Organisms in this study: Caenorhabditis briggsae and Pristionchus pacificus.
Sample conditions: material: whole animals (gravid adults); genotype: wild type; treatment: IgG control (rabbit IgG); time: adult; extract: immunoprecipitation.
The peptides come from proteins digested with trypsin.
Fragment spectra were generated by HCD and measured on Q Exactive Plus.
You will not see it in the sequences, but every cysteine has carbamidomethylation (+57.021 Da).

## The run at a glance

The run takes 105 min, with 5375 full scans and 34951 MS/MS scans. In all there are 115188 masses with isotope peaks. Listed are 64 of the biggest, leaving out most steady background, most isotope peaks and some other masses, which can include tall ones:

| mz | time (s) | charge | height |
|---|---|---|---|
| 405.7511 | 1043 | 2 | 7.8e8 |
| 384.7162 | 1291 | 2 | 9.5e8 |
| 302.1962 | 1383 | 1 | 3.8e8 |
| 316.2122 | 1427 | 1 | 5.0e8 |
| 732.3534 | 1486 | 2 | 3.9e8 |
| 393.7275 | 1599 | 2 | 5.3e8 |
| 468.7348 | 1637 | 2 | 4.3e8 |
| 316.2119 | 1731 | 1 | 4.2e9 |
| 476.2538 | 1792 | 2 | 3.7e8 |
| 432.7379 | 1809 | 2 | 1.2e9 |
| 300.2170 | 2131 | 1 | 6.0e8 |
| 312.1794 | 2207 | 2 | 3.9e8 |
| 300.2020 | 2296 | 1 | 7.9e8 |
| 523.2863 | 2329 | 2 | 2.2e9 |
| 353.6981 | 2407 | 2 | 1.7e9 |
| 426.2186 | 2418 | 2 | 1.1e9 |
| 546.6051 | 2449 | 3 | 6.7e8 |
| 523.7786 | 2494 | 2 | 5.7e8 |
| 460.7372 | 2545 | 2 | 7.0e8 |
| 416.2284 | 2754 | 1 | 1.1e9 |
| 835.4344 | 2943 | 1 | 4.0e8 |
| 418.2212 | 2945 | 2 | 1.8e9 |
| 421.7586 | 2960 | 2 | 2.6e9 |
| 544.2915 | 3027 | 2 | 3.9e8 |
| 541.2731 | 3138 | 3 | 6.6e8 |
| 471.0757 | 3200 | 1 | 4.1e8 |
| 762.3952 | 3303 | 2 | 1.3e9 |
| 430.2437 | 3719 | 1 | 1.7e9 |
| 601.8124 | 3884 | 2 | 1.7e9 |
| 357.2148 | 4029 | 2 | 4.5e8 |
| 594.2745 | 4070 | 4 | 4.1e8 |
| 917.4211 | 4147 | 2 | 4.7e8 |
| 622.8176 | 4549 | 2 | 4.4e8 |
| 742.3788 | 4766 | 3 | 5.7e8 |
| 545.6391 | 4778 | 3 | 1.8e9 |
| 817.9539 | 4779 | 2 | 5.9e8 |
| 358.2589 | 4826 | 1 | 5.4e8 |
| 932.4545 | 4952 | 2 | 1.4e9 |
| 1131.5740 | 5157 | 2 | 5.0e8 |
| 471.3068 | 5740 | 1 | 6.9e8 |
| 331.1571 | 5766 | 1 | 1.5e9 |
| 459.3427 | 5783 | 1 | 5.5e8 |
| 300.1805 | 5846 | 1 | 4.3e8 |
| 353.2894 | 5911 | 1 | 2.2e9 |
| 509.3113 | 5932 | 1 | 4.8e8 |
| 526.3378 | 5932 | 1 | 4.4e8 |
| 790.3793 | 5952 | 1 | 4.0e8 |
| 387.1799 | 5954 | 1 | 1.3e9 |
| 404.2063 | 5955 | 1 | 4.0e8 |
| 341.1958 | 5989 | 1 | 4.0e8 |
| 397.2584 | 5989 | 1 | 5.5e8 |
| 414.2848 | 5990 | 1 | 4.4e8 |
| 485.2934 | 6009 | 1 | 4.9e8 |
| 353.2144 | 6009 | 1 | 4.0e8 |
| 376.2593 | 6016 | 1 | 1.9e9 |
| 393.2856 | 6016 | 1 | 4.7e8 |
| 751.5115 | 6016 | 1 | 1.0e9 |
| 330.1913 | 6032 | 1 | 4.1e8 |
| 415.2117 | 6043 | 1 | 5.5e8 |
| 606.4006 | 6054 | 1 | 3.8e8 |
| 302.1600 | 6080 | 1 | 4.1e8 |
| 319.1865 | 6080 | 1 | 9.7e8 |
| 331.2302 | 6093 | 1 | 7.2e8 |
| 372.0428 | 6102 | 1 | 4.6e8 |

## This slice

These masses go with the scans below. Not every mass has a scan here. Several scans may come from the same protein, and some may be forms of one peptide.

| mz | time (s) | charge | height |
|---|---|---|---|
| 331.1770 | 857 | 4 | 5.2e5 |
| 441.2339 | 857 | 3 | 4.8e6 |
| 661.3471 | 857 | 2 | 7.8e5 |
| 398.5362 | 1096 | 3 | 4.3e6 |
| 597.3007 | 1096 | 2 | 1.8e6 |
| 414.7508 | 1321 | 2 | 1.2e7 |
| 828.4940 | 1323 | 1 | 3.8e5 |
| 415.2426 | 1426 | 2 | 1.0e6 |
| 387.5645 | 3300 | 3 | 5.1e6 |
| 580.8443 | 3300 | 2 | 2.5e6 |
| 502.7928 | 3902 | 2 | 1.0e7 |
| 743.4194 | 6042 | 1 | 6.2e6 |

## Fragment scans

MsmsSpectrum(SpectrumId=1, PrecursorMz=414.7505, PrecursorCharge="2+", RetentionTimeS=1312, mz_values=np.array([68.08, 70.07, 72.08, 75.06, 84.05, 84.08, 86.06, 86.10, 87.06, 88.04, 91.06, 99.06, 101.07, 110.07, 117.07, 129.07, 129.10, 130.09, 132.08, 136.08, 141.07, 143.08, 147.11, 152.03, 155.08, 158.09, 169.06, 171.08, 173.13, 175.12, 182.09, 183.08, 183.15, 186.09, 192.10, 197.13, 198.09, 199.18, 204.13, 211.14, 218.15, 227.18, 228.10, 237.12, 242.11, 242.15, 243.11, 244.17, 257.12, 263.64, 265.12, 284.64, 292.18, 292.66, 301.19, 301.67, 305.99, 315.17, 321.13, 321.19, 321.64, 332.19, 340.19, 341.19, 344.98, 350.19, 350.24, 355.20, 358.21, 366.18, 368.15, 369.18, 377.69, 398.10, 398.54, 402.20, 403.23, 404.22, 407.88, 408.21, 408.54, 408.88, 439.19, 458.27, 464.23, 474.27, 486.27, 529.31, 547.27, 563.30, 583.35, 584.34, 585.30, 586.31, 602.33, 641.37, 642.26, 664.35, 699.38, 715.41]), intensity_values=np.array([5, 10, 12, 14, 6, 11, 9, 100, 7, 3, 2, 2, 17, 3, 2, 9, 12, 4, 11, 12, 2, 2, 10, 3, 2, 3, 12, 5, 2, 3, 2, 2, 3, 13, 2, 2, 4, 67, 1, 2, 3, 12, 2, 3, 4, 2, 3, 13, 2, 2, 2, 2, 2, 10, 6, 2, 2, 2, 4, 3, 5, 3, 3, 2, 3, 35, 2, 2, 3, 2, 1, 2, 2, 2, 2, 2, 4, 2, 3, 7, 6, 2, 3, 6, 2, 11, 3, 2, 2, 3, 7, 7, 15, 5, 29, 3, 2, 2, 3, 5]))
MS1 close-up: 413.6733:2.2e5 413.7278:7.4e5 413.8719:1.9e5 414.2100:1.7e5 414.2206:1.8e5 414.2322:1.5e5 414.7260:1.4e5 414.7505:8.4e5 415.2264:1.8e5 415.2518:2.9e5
Candidates, best first:
#1 LIQAANAK, high
Source protein: Large ribosomal subunit protein uL4 C-terminal domain-containing protein (WBGene00284752, A0A8R1V4J0, Pristionchus pacificus)
Ions assigned: 84.05 Q-NH3 immonium | 84.08 K-NH3 immonium | 86.10 L/I immonium | 87.06 N immonium | 101.07 Q immonium | 129.10 y(1)-H2O | 130.09 y(1)-NH3 | 147.11 y(1) | 199.18 a(2) | 218.15 y(2) | 227.18 b(2) | 257.12 int AAN | 301.67 y(6)²⁺ | 315.17 y(3)-NH3 | 332.19 y(3) | 358.21 y(7)²⁺ | 403.23 y(4) | 474.27 y(5) | 585.30 y(6)-NH3 | 602.33 y(6) | 715.41 y(7)

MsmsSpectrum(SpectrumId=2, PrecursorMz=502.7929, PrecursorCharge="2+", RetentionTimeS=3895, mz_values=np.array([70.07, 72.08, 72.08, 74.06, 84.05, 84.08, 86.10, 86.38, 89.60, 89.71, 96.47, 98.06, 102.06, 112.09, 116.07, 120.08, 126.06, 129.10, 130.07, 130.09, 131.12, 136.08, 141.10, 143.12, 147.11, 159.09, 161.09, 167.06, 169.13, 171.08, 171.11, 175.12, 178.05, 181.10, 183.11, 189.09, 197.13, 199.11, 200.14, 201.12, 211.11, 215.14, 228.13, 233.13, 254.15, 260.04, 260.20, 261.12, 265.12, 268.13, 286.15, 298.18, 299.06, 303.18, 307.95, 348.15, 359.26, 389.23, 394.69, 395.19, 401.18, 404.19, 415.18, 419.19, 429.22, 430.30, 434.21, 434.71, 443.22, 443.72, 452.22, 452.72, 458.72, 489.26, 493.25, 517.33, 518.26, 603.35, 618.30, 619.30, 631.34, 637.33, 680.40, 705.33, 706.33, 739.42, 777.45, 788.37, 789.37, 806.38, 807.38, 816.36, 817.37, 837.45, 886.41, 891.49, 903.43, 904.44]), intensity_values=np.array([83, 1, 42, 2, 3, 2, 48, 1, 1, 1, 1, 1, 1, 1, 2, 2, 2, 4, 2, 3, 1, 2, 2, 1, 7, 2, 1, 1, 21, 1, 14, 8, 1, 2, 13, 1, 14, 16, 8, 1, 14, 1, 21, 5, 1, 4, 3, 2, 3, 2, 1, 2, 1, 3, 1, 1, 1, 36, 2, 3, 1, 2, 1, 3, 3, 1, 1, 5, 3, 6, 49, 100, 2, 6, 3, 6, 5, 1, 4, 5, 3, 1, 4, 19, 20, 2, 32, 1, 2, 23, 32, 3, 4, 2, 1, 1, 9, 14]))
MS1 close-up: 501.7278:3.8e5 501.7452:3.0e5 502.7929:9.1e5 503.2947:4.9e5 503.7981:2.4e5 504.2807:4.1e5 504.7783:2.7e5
Candidates, best first:
#1 LNPYSAVLK, high
Source protein: Large ribosomal subunit protein uL4 C-terminal domain-containing protein (WBGene00284752, A0A8R1V4J0, Pristionchus pacificus)
Ions assigned: 70.07 P immonium | 72.08 V immonium | 84.08 K-NH3 immonium | 86.10 L/I immonium | 129.10 y(1)-H2O | 130.09 y(1)-NH3 | 136.08 Y immonium | 147.11 y(1) | 200.14 a(2) | 211.11 b(2)-NH3 | 228.13 b(2) | 260.20 y(2) | 348.15 int PYS | 359.26 y(3) | 389.23 y(7)²⁺ | 419.19 int PYSA | 430.30 y(4) | 517.33 y(5) | 518.26 int PYSAV | 631.34 int PYSAVL | 680.40 y(6) | 777.45 y(7) | 891.49 y(8)

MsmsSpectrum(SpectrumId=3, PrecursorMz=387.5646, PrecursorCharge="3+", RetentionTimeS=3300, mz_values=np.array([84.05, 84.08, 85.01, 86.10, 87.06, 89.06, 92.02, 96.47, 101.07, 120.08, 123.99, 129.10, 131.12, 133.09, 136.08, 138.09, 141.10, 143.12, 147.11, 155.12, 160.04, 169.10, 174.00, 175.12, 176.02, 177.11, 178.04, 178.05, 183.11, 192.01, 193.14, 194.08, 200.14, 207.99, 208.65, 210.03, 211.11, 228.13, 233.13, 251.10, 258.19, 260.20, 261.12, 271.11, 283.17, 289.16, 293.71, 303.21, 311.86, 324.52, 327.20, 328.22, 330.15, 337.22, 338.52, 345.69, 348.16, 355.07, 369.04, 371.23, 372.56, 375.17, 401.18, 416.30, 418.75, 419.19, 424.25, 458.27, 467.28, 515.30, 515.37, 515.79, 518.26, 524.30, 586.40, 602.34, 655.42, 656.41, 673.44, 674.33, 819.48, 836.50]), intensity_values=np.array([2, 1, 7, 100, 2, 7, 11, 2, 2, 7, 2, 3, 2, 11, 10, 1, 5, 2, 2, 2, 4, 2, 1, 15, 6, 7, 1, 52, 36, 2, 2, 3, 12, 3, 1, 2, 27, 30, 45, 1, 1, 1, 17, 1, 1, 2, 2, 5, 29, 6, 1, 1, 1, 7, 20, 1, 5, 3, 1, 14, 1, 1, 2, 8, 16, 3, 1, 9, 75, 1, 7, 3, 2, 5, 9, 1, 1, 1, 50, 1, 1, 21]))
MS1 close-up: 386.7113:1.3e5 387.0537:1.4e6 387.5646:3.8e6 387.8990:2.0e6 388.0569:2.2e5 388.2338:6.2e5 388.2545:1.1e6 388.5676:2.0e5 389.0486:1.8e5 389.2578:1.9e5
Against scan 2, the neutral mass is about 156.10 Da heavier. Shared peaks include scan 2's b(2). Shifted by that mass: scan 2's y(1) to 303.21 (y(2) here), y(2) to 416.30 (y(3) here), y(3) to 515.37 (y(4) here), y(4) to 586.40 (y(5) here), y(5) to 673.44 (y(6) here).
Candidates, best first:
#1 LNPYSAVLKR, high
Source protein: Large ribosomal subunit protein uL4 C-terminal domain-containing protein (WBGene00284752, A0A8R1V4J0, Pristionchus pacificus)
Ions assigned: 84.08 K-NH3 immonium | 86.10 L/I immonium | 87.06 N immonium | 136.08 Y immonium | 175.12 y(1) | 200.14 a(2) | 208.65 y(3)²⁺ | 211.11 b(2)-NH3 | 228.13 b(2) | 233.13 int PY-CO | 251.10 int YS | 258.19 y(4)²⁺ | 261.12 int PY | 293.71 y(5)²⁺ | 303.21 y(2) | 311.86 y(8)³⁺ | 328.22 y(6)-H2O²⁺ | 330.15 int PYS-H2O | 337.22 y(6)²⁺ | 348.16 int PYS | 371.23 int SAVL | 375.17 int NPY | 416.30 y(3) | 418.75 y(7)²⁺ | 419.19 int PYSA | 458.27 y(8)-H2O²⁺ | 467.28 y(8)²⁺ | 515.30 y(9)-H2O²⁺ | 515.37 y(4) | 515.79 y(9)-NH3²⁺ | 518.26 int PYSAV | 524.30 y(9)²⁺ | 586.40 y(5) | 655.42 y(6)-H2O | 656.41 y(6)-NH3 | 673.44 y(6) | 819.48 y(7)-NH3 | 836.50 y(7)

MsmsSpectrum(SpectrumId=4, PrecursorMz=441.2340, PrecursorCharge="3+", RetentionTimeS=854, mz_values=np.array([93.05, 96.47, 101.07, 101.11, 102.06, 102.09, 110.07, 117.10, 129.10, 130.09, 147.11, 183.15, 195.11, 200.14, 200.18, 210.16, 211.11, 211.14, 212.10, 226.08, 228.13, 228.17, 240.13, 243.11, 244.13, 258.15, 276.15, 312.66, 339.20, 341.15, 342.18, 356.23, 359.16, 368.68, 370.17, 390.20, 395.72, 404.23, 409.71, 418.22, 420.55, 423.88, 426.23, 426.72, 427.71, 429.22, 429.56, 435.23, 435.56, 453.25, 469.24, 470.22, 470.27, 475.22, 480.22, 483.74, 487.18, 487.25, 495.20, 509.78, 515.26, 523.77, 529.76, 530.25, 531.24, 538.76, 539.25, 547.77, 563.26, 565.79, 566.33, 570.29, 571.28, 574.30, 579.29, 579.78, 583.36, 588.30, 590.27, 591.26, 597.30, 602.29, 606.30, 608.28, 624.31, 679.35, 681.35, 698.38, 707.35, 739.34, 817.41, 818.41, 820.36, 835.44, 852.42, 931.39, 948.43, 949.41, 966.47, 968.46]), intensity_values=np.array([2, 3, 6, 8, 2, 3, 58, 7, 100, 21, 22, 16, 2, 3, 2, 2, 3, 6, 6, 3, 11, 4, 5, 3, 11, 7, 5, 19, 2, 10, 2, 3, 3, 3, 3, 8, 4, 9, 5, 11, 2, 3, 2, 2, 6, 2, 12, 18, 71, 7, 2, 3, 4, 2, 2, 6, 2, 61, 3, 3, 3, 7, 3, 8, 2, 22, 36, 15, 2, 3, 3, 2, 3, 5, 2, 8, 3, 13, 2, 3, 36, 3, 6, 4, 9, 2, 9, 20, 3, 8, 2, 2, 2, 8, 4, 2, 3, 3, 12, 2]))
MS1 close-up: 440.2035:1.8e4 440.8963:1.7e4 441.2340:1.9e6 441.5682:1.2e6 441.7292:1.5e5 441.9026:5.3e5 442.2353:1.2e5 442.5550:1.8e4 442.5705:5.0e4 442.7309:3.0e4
Candidates, best first:
#1 KVQNLDHPNEK, high
Source protein: Large ribosomal subunit protein uL4 C-terminal domain-containing protein (WBGene00284752, A0A8R1V4J0, Pristionchus pacificus)
Ions assigned: 101.07 Q immonium | 101.11 a(1) | 102.06 E immonium | 110.07 H immonium | 129.10 y(1)-H2O | 130.09 y(1)-NH3 | 147.11 y(1) | 200.14 int VQ-CO | 200.18 a(2) | 210.16 b(2)-H2O | 211.14 b(2)-NH3 | 212.10 int PN | 228.13 int VQ | 228.17 b(2) | 243.11 int QN | 244.13 y(4)²⁺ | 258.15 y(2)-H2O | 276.15 y(2) | 312.66 y(5)²⁺ | 339.20 b(3)-NH3 | 341.15 int PNE | 342.18 int VQN | 356.23 b(3) | 370.17 y(6)²⁺ | 390.20 y(3) | 409.71 b(7)-NH3²⁺ | 418.22 b(7)²⁺ | 426.72 y(7)²⁺ | 435.23 p-H2O³⁺ | 435.56 p-NH3³⁺ | 469.24 y(4)-H2O | 470.27 b(4) | 475.22 y(8)-NH3²⁺ | 480.22 int NLDH | 483.74 y(8)²⁺ | 487.25 y(4) | 515.26 b(9)-NH3²⁺ | 523.77 b(9)²⁺ | 538.76 y(9)-H2O²⁺ | 539.25 y(9)-NH3²⁺ | 547.77 y(9)²⁺ | 566.33 b(5)-NH3 | 579.29 b(10)-H2O²⁺ | 579.78 b(10)-NH3²⁺ | 583.36 b(5) | 588.30 b(10)²⁺ | 597.30 y(10)²⁺ | 606.30 y(5)-H2O | 624.31 y(5) | 681.35 b(6)-NH3 | 698.38 b(6) | 739.34 y(6) | 818.41 b(7)-NH3 | 835.44 b(7) | 852.42 y(7) | 966.47 y(8)

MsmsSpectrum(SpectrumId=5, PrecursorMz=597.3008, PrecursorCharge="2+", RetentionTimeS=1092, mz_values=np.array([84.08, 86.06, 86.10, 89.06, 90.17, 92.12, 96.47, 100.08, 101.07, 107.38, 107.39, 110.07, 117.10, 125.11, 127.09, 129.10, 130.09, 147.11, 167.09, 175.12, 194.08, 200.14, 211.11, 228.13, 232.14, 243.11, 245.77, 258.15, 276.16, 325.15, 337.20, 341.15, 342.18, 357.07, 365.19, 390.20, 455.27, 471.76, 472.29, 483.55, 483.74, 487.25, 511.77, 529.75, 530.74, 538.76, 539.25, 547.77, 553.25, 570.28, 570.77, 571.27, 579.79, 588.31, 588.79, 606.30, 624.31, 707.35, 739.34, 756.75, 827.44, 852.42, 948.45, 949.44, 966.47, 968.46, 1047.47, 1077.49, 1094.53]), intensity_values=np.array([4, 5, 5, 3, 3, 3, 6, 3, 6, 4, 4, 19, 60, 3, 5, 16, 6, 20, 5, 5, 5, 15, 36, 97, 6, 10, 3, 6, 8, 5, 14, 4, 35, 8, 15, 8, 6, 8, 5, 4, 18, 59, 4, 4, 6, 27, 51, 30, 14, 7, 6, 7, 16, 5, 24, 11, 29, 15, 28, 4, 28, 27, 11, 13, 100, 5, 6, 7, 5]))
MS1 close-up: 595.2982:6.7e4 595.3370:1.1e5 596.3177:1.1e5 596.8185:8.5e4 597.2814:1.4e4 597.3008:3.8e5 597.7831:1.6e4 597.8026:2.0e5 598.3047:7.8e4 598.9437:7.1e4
Against scan 4, this peptide measures about 128.09 Da lighter. The peaks in common include scan 4's y(3), y(4), y(5), y(6), y(7), y(8), y(8)²⁺ and y(9)²⁺. Moved by the same mass: that scan's b(3) to 228.13 (b(2) here), b(4) to 342.18 (b(3) here), b(5) to 455.27 (b(4) here), b(6) to 570.28 (b(5) here), b(7) to 707.35 (b(6) here).
Candidates, best first:
#1 VQNLDHPNEK, high
Source protein: Large ribosomal subunit protein uL4 C-terminal domain-containing protein (WBGene00284752, A0A8R1V4J0, Pristionchus pacificus)
Ions assigned: 84.08 K-NH3 immonium | 86.10 L/I immonium | 101.07 Q immonium | 110.07 H immonium | 129.10 y(1)-H2O | 130.09 y(1)-NH3 | 147.11 y(1) | 200.14 a(2) | 211.11 b(2)-NH3 | 228.13 b(2) | 243.11 int QN | 258.15 y(2)-H2O | 276.16 y(2) | 325.15 b(3)-NH3 | 341.15 int PNE | 342.18 b(3) | 390.20 y(3) | 455.27 b(4) | 483.74 y(8)²⁺ | 487.25 y(4) | 538.76 y(9)-H2O²⁺ | 539.25 y(9)-NH3²⁺ | 547.77 y(9)²⁺ | 570.28 b(5) | 588.79 p-NH3²⁺ | 606.30 y(5)-H2O | 624.31 y(5) | 707.35 b(6) | 739.34 y(6) | 852.42 y(7) | 948.45 y(8)-H2O | 949.44 y(8)-NH3 | 966.47 y(8) | 1077.49 y(9)-NH3 | 1094.53 y(9)

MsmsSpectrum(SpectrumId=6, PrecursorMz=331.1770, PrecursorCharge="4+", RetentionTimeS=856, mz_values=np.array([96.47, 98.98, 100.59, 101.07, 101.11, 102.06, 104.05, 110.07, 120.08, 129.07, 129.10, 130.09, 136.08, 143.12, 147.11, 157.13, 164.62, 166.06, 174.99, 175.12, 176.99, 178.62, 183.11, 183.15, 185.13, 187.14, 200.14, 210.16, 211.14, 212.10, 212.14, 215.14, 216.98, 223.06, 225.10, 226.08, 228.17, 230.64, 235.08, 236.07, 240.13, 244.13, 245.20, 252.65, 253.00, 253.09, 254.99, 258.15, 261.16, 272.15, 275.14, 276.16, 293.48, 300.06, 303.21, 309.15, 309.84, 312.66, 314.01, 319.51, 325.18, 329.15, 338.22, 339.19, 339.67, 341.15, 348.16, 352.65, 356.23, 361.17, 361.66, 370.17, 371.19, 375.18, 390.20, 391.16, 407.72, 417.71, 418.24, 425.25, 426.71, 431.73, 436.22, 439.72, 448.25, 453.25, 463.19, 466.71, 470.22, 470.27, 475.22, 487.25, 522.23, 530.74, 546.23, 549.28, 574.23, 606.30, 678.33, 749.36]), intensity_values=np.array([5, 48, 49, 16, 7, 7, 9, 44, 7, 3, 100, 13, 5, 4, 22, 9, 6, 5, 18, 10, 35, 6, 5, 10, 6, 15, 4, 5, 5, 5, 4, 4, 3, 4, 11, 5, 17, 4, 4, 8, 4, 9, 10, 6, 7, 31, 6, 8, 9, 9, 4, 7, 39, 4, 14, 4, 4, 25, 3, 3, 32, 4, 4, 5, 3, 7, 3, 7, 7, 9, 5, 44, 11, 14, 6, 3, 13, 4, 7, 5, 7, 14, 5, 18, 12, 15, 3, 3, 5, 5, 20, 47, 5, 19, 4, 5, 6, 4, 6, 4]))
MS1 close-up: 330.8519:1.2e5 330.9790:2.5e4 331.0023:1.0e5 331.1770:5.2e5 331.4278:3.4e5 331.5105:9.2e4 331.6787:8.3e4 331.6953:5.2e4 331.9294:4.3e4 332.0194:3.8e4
Same neutral mass as scan 4, in a different charge state and at about the same time. The peaks in common include scan 4's y(1), y(2), y(3), y(4), y(4)²⁺, y(5)²⁺, y(6)²⁺ and y(7)²⁺.
Candidates, best first:
#1 KVQNLDHPNEK, high
Source protein: Large ribosomal subunit protein uL4 C-terminal domain-containing protein (WBGene00284752, A0A8R1V4J0, Pristionchus pacificus)
Ions assigned: 101.07 Q immonium | 101.11 a(1) | 102.06 E immonium | 110.07 H immonium | 129.10 y(1)-H2O | 130.09 y(1)-NH3 | 147.11 y(1) | 178.62 b(3)²⁺ | 210.16 b(2)-H2O | 211.14 b(2)-NH3 | 228.17 b(2) | 244.13 y(4)²⁺ | 258.15 y(2)-H2O | 276.16 y(2) | 312.66 y(5)²⁺ | 338.22 b(3)-H2O | 341.15 int PNE | 356.23 b(3) | 361.17 y(6)-H2O²⁺ | 361.66 y(6)-NH3²⁺ | 370.17 y(6)²⁺ | 390.20 y(3) | 417.71 y(7)-H2O²⁺ | 426.71 y(7)²⁺ | 453.25 b(4)-NH3 | 470.22 y(4)-NH3 | 470.27 b(4) | 475.22 y(8)-NH3²⁺ | 487.25 y(4) | 606.30 y(5)-H2O

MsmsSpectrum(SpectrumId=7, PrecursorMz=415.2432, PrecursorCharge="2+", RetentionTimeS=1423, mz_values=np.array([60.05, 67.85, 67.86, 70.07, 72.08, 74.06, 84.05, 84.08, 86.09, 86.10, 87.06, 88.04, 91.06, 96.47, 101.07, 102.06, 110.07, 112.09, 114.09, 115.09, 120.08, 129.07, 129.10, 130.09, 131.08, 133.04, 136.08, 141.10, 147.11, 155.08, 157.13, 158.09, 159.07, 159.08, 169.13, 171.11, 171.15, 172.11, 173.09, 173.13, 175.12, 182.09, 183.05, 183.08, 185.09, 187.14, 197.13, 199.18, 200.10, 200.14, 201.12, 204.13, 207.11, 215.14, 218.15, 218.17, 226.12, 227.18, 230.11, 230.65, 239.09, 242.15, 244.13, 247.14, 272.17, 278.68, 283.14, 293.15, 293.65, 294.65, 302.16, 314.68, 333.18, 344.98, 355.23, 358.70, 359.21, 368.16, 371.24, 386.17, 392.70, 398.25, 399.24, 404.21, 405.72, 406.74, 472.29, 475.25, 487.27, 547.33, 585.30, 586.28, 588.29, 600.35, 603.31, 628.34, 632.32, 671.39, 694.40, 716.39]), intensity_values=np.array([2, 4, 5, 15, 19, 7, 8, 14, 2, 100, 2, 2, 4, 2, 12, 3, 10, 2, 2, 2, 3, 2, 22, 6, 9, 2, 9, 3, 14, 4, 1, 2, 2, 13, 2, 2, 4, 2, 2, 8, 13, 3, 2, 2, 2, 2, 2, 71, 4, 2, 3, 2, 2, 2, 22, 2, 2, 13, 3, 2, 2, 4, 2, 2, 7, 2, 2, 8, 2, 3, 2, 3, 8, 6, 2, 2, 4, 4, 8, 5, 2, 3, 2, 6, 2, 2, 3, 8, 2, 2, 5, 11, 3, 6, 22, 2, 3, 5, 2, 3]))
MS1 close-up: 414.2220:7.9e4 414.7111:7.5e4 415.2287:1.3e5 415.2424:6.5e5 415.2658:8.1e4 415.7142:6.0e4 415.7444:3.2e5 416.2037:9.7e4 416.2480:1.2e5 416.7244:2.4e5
Compared with scan 1, this peptide measures about 0.99 Da heavier. Recurring here: scan 1's b(2), y(1) and y(2). Moved by the same mass, divided by the ion's charge: that scan's y(3) to 333.18, y(4) to 404.21, y(5) to 475.25, y(6) to 603.31, y(6)²⁺ to 302.16.
Candidates, best first:
#1 LIQAAN[Deamidated]AK, high
Source protein: Large ribosomal subunit protein uL4 C-terminal domain-containing protein (WBGene00284752, A0A8R1V4J0, Pristionchus pacificus)
Ions assigned: 84.05 Q-NH3 immonium | 84.08 K-NH3 immonium | 86.10 L/I immonium | 101.07 Q immonium | 129.10 y(1)-H2O | 130.09 y(1)-NH3 | 147.11 y(1) | 172.11 int QA-CO | 199.18 a(2) | 200.10 int QA | 200.14 y(2)-H2O | 201.12 y(2)-NH3 | 218.15 y(2) | 227.18 b(2) | 242.15 int IQ | 293.65 y(6)-NH3²⁺ | 302.16 y(6)²⁺ | 333.18 y(3) | 355.23 b(3) | 358.70 y(7)²⁺ | 386.17 int QAAN[Deamidated] | 404.21 y(4) | 475.25 y(5) | 586.28 y(6)-NH3 | 603.31 y(6) | 716.39 y(7)

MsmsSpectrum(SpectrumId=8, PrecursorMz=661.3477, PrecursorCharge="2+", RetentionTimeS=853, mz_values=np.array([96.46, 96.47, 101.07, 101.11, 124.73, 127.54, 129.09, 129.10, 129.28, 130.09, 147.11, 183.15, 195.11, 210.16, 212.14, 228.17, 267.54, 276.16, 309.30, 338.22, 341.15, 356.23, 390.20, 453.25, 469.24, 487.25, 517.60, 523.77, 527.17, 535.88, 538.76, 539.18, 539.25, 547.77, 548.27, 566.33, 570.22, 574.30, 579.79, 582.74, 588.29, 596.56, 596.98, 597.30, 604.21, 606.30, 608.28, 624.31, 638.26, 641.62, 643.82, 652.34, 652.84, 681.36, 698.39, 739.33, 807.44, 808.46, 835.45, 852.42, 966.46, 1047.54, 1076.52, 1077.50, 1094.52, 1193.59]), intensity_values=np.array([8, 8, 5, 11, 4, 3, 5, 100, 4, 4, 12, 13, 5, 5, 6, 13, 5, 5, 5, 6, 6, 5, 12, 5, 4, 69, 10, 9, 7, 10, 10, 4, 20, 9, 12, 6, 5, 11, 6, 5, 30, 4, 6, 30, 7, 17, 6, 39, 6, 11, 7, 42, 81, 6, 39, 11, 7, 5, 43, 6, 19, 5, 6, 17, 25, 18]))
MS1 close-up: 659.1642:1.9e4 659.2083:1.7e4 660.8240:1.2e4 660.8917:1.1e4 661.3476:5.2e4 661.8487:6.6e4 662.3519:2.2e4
The same neutral mass as scan 4, at another charge and at about the same time. The peaks in common include that scan's y(3), y(4), y(5), y(6), y(7), y(8), y(9)²⁺ and y(10)²⁺.
Candidates, best first:
#1 KVQNLDHPNEK, high
Source protein: Large ribosomal subunit protein uL4 C-terminal domain-containing protein (WBGene00284752, A0A8R1V4J0, Pristionchus pacificus)
Ions assigned: 101.07 Q immonium | 101.11 a(1) | 129.10 y(1)-H2O | 130.09 y(1)-NH3 | 147.11 y(1) | 210.16 b(2)-H2O | 228.17 b(2) | 276.16 y(2) | 338.22 b(3)-H2O | 341.15 int PNE | 356.23 b(3) | 390.20 y(3) | 453.25 b(4)-NH3 | 469.24 y(4)-H2O | 487.25 y(4) | 523.77 b(9)²⁺ | 538.76 y(9)-H2O²⁺ | 539.25 y(9)-NH3²⁺ | 547.77 y(9)²⁺ | 548.27 y(9)²⁺ iso1 | 566.33 b(5)-NH3 | 588.29 b(10)²⁺ | 597.30 y(10)²⁺ | 606.30 y(5)-H2O | 624.31 y(5) | 652.34 p-H2O²⁺ | 652.84 p-NH3²⁺ | 681.36 b(6)-NH3 | 698.39 b(6) | 739.33 y(6) | 835.45 b(7) | 852.42 y(7) | 966.46 y(8) | 1076.52 y(9)-H2O | 1077.50 y(9)-NH3 | 1094.52 y(9) | 1193.59 y(10)

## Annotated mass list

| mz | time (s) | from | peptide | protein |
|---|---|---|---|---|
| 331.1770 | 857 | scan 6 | KVQNLDHPNEK | Large ribosomal subunit protein uL4 C-terminal domain-containing protein (A0A8R1V4J0) |
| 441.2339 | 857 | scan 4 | KVQNLDHPNEK | Large ribosomal subunit protein uL4 C-terminal domain-containing protein (A0A8R1V4J0) |
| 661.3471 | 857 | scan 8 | KVQNLDHPNEK | Large ribosomal subunit protein uL4 C-terminal domain-containing protein (A0A8R1V4J0) |
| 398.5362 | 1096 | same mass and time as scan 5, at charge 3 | VQNLDHPNEK | Large ribosomal subunit protein uL4 C-terminal domain-containing protein (A0A8R1V4J0) |
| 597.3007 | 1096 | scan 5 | VQNLDHPNEK | Large ribosomal subunit protein uL4 C-terminal domain-containing protein (A0A8R1V4J0) |
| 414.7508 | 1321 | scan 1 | LIQAANAK | Large ribosomal subunit protein uL4 C-terminal domain-containing protein (A0A8R1V4J0) |
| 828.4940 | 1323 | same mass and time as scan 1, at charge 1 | LIQAANAK | Large ribosomal subunit protein uL4 C-terminal domain-containing protein (A0A8R1V4J0) |
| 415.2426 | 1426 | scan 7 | LIQAAN[Deamidated]AK | Large ribosomal subunit protein uL4 C-terminal domain-containing protein (A0A8R1V4J0) |
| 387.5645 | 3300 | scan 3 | LNPYSAVLKR | Large ribosomal subunit protein uL4 C-terminal domain-containing protein (A0A8R1V4J0) |
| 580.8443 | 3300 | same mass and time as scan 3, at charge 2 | LNPYSAVLKR | Large ribosomal subunit protein uL4 C-terminal domain-containing protein (A0A8R1V4J0) |
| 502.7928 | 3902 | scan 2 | LNPYSAVLK | Large ribosomal subunit protein uL4 C-terminal domain-containing protein (A0A8R1V4J0) |
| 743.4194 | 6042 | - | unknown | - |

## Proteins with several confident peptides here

- Scans 1, 2, 3, 4, 5, 6, 7 and 8: 5 peptides of Large ribosomal subunit protein uL4 C-terminal domain-containing protein (WBGene00284752, A0A8R1V4J0, Pristionchus pacificus). These scans cover residues 328-337 and 345-363 of its 379 residues.